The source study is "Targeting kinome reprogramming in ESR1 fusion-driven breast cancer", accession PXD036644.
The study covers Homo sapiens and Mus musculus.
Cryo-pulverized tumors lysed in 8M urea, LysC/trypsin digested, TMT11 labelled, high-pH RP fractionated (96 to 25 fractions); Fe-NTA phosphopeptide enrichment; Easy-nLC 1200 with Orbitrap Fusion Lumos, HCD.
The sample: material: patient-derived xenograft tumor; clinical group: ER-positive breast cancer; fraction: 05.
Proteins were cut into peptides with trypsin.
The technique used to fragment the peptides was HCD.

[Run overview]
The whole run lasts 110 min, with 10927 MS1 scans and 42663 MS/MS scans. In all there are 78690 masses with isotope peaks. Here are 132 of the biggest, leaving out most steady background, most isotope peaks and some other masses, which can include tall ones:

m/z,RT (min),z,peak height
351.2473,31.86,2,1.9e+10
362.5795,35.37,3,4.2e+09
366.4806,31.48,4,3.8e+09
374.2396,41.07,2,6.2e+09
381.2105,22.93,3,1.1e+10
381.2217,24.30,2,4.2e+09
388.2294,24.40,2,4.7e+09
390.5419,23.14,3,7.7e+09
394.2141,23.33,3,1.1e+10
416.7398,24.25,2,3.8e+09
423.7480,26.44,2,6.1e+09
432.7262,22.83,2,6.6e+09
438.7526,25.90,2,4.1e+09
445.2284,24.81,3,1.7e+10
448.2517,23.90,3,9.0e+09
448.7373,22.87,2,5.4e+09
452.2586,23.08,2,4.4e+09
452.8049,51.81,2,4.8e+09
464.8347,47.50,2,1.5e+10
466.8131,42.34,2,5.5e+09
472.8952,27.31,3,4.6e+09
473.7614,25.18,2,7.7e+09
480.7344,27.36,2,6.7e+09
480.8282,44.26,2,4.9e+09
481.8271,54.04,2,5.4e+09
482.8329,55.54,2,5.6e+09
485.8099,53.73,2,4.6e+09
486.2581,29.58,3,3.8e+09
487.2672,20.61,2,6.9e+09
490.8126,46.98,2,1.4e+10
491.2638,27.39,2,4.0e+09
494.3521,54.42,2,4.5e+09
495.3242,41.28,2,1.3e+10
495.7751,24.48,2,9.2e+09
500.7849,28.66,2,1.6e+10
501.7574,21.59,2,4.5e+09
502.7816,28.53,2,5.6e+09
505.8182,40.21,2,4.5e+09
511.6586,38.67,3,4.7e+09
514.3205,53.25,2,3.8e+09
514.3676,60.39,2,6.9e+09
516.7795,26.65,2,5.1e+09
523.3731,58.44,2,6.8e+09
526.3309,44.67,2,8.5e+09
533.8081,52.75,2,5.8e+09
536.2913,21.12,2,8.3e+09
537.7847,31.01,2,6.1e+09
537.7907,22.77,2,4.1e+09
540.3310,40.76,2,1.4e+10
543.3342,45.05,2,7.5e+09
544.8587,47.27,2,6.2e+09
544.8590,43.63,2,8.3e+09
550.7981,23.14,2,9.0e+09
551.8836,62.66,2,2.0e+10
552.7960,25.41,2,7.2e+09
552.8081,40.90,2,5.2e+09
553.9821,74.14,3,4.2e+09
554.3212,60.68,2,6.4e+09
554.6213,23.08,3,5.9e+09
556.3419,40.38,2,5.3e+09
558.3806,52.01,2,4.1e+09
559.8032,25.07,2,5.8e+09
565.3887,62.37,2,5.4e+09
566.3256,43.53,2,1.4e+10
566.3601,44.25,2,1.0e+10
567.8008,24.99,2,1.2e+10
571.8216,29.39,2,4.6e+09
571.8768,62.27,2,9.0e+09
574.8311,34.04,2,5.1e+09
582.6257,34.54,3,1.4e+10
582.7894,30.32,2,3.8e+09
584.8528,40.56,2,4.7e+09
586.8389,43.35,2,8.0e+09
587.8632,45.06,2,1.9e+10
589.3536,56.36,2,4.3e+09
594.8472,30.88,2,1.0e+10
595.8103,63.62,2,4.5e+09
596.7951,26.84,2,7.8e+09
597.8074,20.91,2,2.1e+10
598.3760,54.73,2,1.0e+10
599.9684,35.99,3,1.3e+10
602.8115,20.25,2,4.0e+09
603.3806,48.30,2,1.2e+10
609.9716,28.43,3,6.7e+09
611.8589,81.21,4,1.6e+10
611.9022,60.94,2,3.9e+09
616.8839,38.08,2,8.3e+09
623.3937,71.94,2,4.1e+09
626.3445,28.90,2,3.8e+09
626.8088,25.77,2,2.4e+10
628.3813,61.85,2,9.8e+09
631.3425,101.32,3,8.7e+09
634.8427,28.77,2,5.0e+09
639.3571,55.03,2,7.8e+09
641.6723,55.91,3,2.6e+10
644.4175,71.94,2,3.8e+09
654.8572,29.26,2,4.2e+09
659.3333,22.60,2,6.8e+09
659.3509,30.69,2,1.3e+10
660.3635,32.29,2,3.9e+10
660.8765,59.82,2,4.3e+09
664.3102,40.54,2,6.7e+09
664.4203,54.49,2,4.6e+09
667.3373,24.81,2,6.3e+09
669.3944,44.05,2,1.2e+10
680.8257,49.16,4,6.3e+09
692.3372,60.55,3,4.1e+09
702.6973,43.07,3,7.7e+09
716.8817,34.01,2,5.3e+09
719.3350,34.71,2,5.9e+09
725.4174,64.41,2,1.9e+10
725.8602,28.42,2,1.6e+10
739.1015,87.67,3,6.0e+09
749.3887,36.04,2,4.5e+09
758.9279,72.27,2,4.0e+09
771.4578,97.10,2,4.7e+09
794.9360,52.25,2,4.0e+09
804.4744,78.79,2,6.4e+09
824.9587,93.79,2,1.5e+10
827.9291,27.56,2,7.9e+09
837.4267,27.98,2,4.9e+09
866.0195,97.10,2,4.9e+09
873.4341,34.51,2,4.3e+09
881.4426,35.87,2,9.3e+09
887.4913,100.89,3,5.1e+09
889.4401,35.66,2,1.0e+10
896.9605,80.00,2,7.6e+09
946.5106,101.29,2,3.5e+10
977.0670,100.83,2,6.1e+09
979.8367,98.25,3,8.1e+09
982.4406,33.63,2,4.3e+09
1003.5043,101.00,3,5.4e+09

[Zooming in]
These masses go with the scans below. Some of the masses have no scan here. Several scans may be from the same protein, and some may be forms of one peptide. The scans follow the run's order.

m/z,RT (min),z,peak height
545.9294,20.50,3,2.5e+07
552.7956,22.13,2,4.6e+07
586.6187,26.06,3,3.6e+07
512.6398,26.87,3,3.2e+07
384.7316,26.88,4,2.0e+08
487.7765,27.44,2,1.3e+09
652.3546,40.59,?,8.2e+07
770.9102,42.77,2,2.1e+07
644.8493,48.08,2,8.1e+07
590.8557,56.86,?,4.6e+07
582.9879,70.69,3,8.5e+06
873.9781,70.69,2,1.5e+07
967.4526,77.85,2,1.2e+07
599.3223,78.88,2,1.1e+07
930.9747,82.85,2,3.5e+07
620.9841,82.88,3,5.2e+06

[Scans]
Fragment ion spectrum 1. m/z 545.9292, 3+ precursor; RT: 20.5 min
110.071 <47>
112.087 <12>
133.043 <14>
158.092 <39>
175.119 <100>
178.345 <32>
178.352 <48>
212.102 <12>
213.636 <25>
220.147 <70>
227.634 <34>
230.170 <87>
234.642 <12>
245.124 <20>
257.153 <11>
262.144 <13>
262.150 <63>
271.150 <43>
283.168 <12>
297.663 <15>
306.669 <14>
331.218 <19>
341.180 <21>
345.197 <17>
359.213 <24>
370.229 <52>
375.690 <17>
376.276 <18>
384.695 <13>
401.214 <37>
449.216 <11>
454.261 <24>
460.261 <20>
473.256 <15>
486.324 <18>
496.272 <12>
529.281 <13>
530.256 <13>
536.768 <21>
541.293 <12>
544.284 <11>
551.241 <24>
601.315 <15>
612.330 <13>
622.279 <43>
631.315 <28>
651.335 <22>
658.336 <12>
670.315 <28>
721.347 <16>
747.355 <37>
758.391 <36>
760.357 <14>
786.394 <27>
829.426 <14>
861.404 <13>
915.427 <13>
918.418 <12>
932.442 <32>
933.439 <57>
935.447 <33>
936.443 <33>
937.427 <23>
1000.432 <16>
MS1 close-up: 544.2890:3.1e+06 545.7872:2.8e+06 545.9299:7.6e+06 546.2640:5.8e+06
Assigned peaks:
y1 +R 175.119
y2 +S 262.150
y5 +SSD 551.241
y6 +A 622.279
y7 +V 721.347
y9 +SE 937.427
b2 +(+229.16)-SH 454.261
b2(2+) 227.634
b3 +S 541.293
b3(2+) 271.150
b4 +A 612.330
b4(2+) 306.669
b6 +SS 786.394
y1-NH3 158.092
y2-NH3 245.124
b3-H2O(2+) 262.144
b4-H2O(2+) 297.663
b5-H2O(2+) 341.180
b6-H2O(2+) 384.695
b7-H2O(2+) 449.216
immonium H 110.071
immonium R-NH3 112.087
cleaved tag 230.170
Sequence: (+229.16)-SHSASSEVASSDSR (prob. 0.99)
Source protein: Leucine zipper protein 1 (Luzp1, B7ZW89, Mus musculus)

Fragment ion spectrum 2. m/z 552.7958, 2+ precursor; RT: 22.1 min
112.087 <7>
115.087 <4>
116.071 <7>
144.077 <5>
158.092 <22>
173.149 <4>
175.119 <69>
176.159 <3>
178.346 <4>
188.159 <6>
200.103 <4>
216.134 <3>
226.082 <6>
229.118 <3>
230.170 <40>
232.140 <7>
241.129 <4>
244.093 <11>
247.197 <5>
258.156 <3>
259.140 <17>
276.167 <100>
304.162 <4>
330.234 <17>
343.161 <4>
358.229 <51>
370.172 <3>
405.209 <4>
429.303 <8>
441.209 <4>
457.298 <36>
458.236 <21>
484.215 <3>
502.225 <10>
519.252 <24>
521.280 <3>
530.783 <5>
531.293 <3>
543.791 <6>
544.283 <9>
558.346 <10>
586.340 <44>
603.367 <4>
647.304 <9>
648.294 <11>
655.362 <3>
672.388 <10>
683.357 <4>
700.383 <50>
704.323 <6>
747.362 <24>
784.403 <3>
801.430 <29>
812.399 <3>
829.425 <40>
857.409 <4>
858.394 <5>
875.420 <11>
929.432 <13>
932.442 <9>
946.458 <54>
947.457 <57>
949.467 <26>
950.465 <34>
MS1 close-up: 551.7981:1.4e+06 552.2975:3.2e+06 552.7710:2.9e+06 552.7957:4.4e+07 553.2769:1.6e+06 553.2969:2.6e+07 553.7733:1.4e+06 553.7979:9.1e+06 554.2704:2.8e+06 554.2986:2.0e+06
Assigned peaks:
y1 +R 175.119
y2 +T 276.167
y3 +E 405.209
y4 +N 519.252
y5 +E 648.294
y6 +V 747.362
b1 +(+229.16)-Q 358.229
b2 +V 457.298
b3 +E 586.340
b4 +N 700.383
b5 +E 829.425
y1-NH3 158.092
y2-H2O 258.156
y2-NH3 259.140
y4-NH3 502.225
b4-NH3 683.357
b5-NH3 812.399
a1 330.234
a2 429.303
a3 558.346
a4 672.388
a5 801.430
precursor-H2O(2+) 543.791
precursor-NH3(2+) 544.283
int EN-H2O 226.082
int VE 229.118
int EN 244.093
int VEN 343.161
immonium R-NH3 112.087
cleaved tag 230.170
Sequence: (+229.16)-QVENETR (prob. 0.99)
Source protein: Leucine zipper protein 1 (Luzp1, B7ZW89, Mus musculus)

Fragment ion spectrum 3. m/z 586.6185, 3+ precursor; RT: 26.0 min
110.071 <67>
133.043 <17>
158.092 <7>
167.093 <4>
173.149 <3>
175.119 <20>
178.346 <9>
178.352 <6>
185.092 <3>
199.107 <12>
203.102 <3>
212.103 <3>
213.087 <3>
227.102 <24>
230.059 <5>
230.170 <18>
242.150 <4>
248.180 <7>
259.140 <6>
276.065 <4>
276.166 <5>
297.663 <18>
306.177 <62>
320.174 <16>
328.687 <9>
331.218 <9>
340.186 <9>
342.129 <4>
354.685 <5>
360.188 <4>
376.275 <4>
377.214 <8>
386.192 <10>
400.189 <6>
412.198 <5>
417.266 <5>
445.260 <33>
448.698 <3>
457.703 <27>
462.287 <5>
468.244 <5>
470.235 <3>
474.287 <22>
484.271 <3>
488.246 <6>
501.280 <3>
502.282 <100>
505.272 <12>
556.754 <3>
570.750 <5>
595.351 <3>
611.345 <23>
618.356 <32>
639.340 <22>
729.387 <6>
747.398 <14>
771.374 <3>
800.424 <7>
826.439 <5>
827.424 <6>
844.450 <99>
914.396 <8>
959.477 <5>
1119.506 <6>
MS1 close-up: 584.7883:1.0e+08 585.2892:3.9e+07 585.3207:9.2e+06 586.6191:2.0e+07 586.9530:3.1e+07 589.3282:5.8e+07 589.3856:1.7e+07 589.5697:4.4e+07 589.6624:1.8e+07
Assigned peaks:
y1 +R 175.119
y2 +T 276.166
y3 +T 377.214
y4 +Q 505.272
y5 +I 618.356
y6 +E 747.398
y7 +P 844.450
y8 +D 959.477
y9 +C(+57.02) 1119.506
b1 +(+229.16)-T 331.218
b2 +N 445.260
b3 +G 502.282
b4 +H 639.340
b4(2+) 320.174
b5(2+) +C(+57.02) 400.189
b6 +D 914.396
b6(2+) 457.703
b8(2+) +PE 570.750
y1-NH3 158.092
y2-NH3 259.140
y3-NH3 360.188
y4-NH3 488.246
y6-H2O 729.387
y7-H2O 826.439
y7-NH3 827.424
b3-H2O 484.271
b6-H2O(2+) 448.698
a2 417.266
a3 474.287
a4 611.345
int DP-CO 185.092
int PE-CO 199.107
int TT 203.102
int DP 213.087
int PE 227.102
int IQ 242.150
int C(+57.02)D 276.065
int PEI 340.186
int DPE 342.129
int PEIQ 468.244
immonium H 110.071
immonium C(cam) 133.043
cleaved tag 230.170
Sequence: (+229.16)-TNGHC(+57.02)DPEIQTTR (prob. 0.99)
Source protein: CTTNBP2 N-terminal-like protein (CTTNBP2NL, Q9P2B4)

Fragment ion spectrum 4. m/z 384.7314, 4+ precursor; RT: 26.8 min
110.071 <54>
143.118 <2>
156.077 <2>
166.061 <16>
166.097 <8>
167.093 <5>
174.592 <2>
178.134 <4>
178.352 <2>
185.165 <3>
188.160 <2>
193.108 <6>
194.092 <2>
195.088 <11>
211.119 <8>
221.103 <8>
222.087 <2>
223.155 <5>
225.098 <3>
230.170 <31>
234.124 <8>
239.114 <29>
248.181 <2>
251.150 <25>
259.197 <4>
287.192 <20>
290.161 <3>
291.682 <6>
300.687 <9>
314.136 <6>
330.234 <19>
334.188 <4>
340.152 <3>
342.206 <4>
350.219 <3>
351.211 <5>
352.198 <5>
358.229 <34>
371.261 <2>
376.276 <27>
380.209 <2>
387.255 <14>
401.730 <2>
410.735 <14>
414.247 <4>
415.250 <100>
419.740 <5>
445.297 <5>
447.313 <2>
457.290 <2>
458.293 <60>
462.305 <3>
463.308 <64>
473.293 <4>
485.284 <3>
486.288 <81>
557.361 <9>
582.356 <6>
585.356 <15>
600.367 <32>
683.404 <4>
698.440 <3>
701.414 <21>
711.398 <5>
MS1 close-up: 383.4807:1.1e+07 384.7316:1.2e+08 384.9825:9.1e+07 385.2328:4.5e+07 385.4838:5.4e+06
Assigned peaks:
y1 +K(+229.16) 376.276
y2 +S 463.308
y3 +H 600.367
y3(2+) 300.687
y4 +T 701.414
y4(2+) 351.211
y5(2+) +H 419.740
b1 +(+229.16)-G 287.192
b2 +A 358.229
b3 +G 415.250
b4 +A 486.288
b5 +V 585.356
b6 +I 698.440
y2-H2O 445.297
y2-H2O(2+) 223.155
y3-H2O 582.356
y3-H2O(2+) 291.682
y4-H2O 683.404
y4-H2O(2+) 342.206
y5-H2O(2+) 410.735
a1 259.197
a2 330.234
a3 387.255
a4 458.293
a5 557.361
int HT-CO 211.119
int HT-H2O 221.103
int HS 225.098
int HT 239.114
int IH 251.150
int IHT-H2O 334.188
int VIH 350.219
int IHT 352.198
immonium H 110.071
cleaved tag 230.170
Sequence: (+229.16)-GAGAVIHTHSK(+229.16) (prob. 0.99)
Source protein: Methylthioribulose-1-phosphate dehydratase (Apip, Q9WVQ5, Mus musculus)

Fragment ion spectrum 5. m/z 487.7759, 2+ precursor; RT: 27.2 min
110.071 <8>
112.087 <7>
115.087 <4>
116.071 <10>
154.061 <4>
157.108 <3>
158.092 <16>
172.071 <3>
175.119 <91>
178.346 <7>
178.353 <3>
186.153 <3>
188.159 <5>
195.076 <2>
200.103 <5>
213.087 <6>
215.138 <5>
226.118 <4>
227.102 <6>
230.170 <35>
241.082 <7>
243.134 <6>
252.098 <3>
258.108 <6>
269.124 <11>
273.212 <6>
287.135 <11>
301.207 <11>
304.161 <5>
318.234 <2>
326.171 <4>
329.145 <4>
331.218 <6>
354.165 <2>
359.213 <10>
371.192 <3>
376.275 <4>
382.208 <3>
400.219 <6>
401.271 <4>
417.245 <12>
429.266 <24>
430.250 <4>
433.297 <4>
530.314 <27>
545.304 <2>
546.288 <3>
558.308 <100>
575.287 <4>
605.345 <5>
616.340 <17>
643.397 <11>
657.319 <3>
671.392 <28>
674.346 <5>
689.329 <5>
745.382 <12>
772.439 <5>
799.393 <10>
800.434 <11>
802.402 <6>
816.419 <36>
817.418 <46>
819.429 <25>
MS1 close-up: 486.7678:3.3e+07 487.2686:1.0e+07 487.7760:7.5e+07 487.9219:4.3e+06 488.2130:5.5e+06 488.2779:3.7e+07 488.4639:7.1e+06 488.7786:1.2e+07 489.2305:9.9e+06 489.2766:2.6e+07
Assigned peaks:
y1 +R 175.119
y2 +E 304.161
y3 +L 417.245
y5 +GA 545.304
y6 +A 616.340
b1 +(+229.16)-E 359.213
b2 +A 430.250
b4 +GA 558.308
b5 +L 671.392
b6 +E 800.434
y1-H2O 157.108
y1-NH3 158.092
y2-NH3 287.135
y3-NH3 400.219
a1 331.218
a4 530.314
a5 643.397
a6 772.439
int AGA 200.103
int LE-CO 215.138
int LE 243.134
int GALE 371.192
immonium R-NH3 112.087
cleaved tag 230.170
Sequence: (+229.16)-EAGALER (prob. 0.65); else (+229.16)-EAGAIER (prob. 0.25)
Source protein: Plexin-B2 (Plxnb2, B2RXS4, Mus musculus) (or a close relative)

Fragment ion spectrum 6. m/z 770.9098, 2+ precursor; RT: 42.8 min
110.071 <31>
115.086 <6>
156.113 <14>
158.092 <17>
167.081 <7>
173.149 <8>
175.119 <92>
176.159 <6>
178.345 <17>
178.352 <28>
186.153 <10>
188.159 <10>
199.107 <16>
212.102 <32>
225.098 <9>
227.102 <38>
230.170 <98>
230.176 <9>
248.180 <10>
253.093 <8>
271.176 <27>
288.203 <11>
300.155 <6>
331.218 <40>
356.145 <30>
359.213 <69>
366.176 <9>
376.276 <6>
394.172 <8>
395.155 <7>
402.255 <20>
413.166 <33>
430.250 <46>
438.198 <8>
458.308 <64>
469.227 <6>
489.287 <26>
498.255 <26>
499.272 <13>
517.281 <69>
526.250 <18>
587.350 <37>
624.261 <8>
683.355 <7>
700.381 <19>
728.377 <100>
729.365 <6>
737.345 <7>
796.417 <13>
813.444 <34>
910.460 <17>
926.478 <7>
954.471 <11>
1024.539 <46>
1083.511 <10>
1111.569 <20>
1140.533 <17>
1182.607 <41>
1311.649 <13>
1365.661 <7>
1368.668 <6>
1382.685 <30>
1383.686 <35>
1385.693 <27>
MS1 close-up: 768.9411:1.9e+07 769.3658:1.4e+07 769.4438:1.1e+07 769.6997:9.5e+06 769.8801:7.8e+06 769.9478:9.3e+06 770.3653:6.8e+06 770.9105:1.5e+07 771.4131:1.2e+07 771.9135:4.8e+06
Assigned peaks:
y1 +R 175.119
y2 +I 288.203
y4 +GI 458.308
y5 +E 587.350
y7 +PE 813.444
y9 +PN 1024.539
y10 +S 1111.569
y11 +A 1182.607
b1 +(+229.16)-E 359.213
b2 +A 430.250
b3 +S 517.281
b5 +PN 728.377
b7 +PE 954.471
b8 +E 1083.511
b9 +G 1140.533
y1-NH3 158.092
y2-NH3 271.176
y7-NH3 796.417
y8-NH3 910.460
b3-H2O 499.272
a1 331.218
a2 402.255
a3 489.287
a5 700.381
a7 926.478
int PE-CO 199.107
int PN 212.102
int PE 227.102
int EGI 300.155
int PEE 356.145
int PEEG 413.166
int PNPE 438.198
int PEEGI 526.250
int PNPEEG 624.261
cleaved tag 230.170
Sequence: (+229.16)-EASPNPEEGIIR (prob. 0.99)
Source protein: Plexin-B2 (Plxnb2, B2RXS4, Mus musculus)

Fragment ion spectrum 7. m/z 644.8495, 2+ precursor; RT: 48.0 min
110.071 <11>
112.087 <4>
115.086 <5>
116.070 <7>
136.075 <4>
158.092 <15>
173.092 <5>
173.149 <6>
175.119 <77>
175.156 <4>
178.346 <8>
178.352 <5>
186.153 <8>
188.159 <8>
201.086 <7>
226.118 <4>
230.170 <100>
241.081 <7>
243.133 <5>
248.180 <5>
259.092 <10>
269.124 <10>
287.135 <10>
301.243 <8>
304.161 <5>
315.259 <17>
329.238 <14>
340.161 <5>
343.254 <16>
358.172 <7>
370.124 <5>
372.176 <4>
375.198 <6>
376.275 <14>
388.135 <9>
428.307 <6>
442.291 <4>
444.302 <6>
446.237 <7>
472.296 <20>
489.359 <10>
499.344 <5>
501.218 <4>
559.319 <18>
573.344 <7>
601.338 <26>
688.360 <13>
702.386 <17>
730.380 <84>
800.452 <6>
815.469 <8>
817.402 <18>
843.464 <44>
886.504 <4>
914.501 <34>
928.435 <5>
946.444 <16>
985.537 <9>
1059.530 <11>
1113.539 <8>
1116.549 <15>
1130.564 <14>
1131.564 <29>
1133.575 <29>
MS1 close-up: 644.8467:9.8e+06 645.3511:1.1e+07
Assigned peaks:
y1 +R 175.119
y2 +E 304.161
y3 +A 375.198
y4 +A 446.237
y5 +L 559.319
y6 +E 688.360
y7 +E 817.402
y8 +E 946.444
b1 +(+229.16)-L 343.254
b2 +E 472.296
b3 +E 601.338
b4 +E 730.380
b5 +L 843.464
b6 +A 914.501
b7 +A 985.537
y1-NH3 158.092
y2-NH3 287.135
y3-NH3 358.172
y8-H2O 928.435
a1 315.259
a2 444.302
a3 573.344
a4 702.386
a5 815.469
a6 886.504
int AE-CO 173.092
int AE 201.086
int EE-H2O 241.081
int EL 243.133
int EE 259.092
int EEE-H2O 370.124
int EEL 372.176
int EEE 388.135
int EEEL 501.218
immonium R-NH3 112.087
cleaved tag 230.170
Sequence: (+229.16)-LEEELAAER (prob. 0.99)
Source protein: CTTNBP2 N-terminal-like protein (CTTNBP2NL, Q9P2B4)

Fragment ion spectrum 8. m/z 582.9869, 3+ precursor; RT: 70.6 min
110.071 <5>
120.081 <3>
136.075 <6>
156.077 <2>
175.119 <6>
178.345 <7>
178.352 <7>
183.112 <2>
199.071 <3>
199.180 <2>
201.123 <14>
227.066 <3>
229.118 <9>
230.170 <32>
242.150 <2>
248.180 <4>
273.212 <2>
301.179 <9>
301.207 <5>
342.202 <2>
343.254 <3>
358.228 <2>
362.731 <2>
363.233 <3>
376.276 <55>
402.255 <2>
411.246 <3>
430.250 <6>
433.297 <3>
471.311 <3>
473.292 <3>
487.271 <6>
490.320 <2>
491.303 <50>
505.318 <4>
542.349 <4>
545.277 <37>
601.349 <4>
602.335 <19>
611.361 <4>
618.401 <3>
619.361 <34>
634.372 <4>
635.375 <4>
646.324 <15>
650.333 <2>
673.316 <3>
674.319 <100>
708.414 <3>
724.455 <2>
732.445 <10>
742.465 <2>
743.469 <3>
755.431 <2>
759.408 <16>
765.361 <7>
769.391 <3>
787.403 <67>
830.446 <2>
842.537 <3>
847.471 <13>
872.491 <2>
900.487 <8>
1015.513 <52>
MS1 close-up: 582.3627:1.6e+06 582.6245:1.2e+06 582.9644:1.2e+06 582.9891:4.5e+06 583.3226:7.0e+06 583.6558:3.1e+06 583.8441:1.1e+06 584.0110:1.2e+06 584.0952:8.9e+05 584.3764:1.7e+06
Assigned peaks:
y1 +K(+229.16) 376.276
y2 +D 491.303
y3 +Q 619.361
y4 +L 732.445
y5 +D 847.471
b1 +(+229.16)-A 301.207
b2 +E 430.250
b3 +D 545.277
b4 +E 674.319
b5 +L 787.403
b6 +L 900.487
b7 +D 1015.513
y2-H2O 473.292
y3-H2O 601.349
y3-NH3 602.335
y3-H2O(2+) 301.179
y5-NH3 830.446
b5-H2O 769.391
a1 273.212
a2 402.255
a4 646.324
a5 759.408
a6 872.491
int LD-CO 201.123
int LD 229.118
int LQ 242.150
int LLD 342.202
cleaved tag 230.170
Sequence: (+229.16)-AEDELLDLQDK(+229.16) (prob. 0.99)
Source protein: Leucine zipper protein 1 (Luzp1, B7ZW89, Mus musculus)

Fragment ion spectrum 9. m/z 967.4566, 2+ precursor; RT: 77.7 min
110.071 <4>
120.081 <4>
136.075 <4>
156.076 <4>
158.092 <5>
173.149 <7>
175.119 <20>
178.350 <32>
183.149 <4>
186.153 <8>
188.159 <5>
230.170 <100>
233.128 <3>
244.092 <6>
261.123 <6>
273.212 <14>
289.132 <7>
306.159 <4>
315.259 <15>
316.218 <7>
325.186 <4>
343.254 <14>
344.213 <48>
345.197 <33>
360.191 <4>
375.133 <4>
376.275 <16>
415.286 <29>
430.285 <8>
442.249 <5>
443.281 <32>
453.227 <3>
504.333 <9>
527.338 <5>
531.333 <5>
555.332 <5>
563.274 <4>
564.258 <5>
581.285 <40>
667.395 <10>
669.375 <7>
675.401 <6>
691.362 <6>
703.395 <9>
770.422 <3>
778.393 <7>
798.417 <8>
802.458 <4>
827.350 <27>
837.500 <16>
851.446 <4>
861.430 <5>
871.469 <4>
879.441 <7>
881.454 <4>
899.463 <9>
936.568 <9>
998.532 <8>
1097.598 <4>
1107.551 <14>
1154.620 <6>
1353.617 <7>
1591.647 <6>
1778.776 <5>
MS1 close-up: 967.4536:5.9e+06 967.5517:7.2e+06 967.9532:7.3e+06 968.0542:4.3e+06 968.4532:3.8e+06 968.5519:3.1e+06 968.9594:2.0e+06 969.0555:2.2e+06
Assigned peaks:
y1 +R 175.119
y2 +M 306.159
y3 +F 453.227
y4 +Q 581.285
y6 +MD 827.350
y13 1591.647
b1 +(+229.16)-L 343.254
b2 +S 430.285
b3 +T 531.333
b4 +C(+57.02) 691.362
b5 +S 778.393
b6 +T 879.441
b8 +LD 1107.551
b10 +MD 1353.617
y1-NH3 158.092
y2-NH3 289.132
y4-H2O 563.274
y4-NH3 564.258
b6-H2O 861.430
a1 315.259
a6 851.446
int MDQ 375.133
immonium F 120.081
cleaved tag 230.170
Sequence: (+229.16)-LSTC(+57.02)STLDMDQFMR (prob. 0.99)
Source protein: Transforming growth factor beta-2 proprotein (Tgfb2, P27090, Mus musculus)

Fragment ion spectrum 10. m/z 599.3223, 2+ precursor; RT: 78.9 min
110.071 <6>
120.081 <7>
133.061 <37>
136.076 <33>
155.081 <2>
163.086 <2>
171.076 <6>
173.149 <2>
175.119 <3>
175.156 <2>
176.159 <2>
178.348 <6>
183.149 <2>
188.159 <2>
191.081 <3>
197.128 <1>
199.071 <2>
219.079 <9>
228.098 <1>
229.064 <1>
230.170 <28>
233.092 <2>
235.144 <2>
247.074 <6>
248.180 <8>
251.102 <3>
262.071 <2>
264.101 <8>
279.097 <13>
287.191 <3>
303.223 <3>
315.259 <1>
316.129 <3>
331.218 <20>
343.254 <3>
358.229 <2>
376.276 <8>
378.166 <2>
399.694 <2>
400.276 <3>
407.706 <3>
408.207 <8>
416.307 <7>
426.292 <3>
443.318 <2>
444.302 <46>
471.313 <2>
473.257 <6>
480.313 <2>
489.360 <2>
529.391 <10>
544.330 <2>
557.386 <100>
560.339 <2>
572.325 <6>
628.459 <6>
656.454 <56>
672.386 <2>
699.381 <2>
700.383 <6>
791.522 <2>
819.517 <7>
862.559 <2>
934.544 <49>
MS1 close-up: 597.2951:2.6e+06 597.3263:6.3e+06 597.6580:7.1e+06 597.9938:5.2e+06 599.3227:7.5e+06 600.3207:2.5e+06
Assigned peaks:
y1 +N 133.061
y2 +M 264.101
b1 +(+229.16)-T 331.218
b2 +L 444.302
b3 +L 557.386
b4 +V 656.454
b5 +Y 819.517
b6 +D 934.544
y2-NH3 247.074
b2-H2O 426.292
a1 303.223
a2 416.307
a3 529.391
a4 628.459
a5 791.522
int YD-CO 251.102
int YD 279.097
int VYD 378.166
immonium Y 136.076
cleaved tag 230.170
Sequence: (+229.16)-TLLVYDMN (prob. 0.99)
Source protein: THO complex subunit 7 (THOC7, Q6I9Y2)

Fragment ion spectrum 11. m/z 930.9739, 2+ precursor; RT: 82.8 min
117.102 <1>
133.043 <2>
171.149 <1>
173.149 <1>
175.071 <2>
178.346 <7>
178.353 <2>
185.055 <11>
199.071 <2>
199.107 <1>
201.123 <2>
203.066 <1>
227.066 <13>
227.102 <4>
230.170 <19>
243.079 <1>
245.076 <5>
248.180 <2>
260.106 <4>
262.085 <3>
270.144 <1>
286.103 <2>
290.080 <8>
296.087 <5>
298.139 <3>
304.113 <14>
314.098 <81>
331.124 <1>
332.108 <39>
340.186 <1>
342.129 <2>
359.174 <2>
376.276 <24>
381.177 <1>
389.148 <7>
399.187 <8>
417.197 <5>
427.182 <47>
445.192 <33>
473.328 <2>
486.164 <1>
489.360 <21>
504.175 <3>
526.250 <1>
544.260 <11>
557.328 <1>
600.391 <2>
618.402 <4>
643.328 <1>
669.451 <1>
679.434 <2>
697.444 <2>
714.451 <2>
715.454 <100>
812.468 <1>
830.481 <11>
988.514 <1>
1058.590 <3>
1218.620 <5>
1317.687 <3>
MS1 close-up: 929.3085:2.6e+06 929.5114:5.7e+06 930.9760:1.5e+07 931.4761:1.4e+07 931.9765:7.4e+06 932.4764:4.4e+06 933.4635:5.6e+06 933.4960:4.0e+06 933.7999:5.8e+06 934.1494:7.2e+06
Assigned peaks:
y1 +K(+229.16) 376.276
y2 +L 489.360
y3 +E 618.402
y4 +P 715.454
y5 +D 830.481
y7 +EV 1058.590
y8 +C(+57.02) 1218.620
y9 +V 1317.687
b2 +(+42.01)-SD 245.076
b3 +S 332.108
b4 +L 445.192
b5 +V 544.260
b6 +V 643.328
y3-H2O 600.391
y4-H2O 697.444
y5-H2O 812.468
b2-H2O 227.066
b3-H2O 314.098
b4-H2O 427.182
b5-H2O 526.250
a3 304.113
a4 417.197
int DS-CO 175.071
int DS-H2O 185.055
int PE-CO 199.107
int SL 201.123
int DS 203.066
int PE 227.102
int VC(+57.02) 260.106
int C(+57.02)E-CO 262.085
int C(+57.02)E 290.080
int PEL 340.186
int DPE 342.129
int VVC(+57.02) 359.174
int VC(+57.02)E 389.148
int C(+57.02)EVD 504.175
immonium C(cam) 133.043
cleaved tag 230.170
Sequence: (+42.01)-SDSLVVC(+57.02)EVDPELK(+229.16) (prob. 0.99)
Source protein: Glia maturation factor gamma (Gmfg, Q9ERL7, Mus musculus)

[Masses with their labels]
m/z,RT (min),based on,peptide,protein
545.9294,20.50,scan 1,(+229.16)-SHSASSEVASSDSR,Luzp1
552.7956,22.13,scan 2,(+229.16)-QVENETR,Luzp1
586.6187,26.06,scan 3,(+229.16)-TNGHC(+57.02)DPEIQTTR,CTTNBP2NL
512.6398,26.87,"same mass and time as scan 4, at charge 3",(+229.16)-GAGAVIHTHSK(+229.16),Apip
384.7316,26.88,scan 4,(+229.16)-GAGAVIHTHSK(+229.16),Apip
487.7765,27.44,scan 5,(+229.16)-EAGALER (I or L uncertain),Plxnb2 (or a close relative)
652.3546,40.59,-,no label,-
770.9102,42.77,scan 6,(+229.16)-EASPNPEEGIIR,Plxnb2
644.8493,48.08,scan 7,(+229.16)-LEEELAAER,CTTNBP2NL
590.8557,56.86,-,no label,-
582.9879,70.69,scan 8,(+229.16)-AEDELLDLQDK(+229.16),Luzp1
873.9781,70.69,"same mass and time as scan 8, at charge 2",(+229.16)-AEDELLDLQDK(+229.16),Luzp1
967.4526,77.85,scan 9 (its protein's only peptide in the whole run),(+229.16)-LSTC(+57.02)STLDMDQFMR,Tgfb2 (rests on one peptide)
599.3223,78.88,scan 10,(+229.16)-TLLVYDMN,THOC7
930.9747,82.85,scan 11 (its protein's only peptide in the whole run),(+42.01)-SDSLVVC(+57.02)EVDPELK(+229.16),Gmfg (rests on one peptide)
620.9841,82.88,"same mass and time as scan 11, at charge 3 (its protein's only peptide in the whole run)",(+42.01)-SDSLVVC(+57.02)EVDPELK(+229.16),Gmfg (rests on one peptide)

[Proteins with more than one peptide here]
- Scans 1, 2 and 8: 3 peptides of Leucine zipper protein 1 (Luzp1, B7ZW89, Mus musculus). These scans cover residues 40-50, 310-316 and 947-960 of its 1110 residues.
- Scans 3 and 7: 2 peptides of CTTNBP2 N-terminal-like protein (CTTNBP2NL, Q9P2B4). These scans cover residues 217-225 and 348-360 of its 639 residues.
- Scans 5 and 6: 2 peptides of Plexin-B2 (Plxnb2, B2RXS4, Mus musculus). These scans cover residues 650-661 and 1035-1041 of its 1842 residues. 1 of the peptides could also come from a close relative.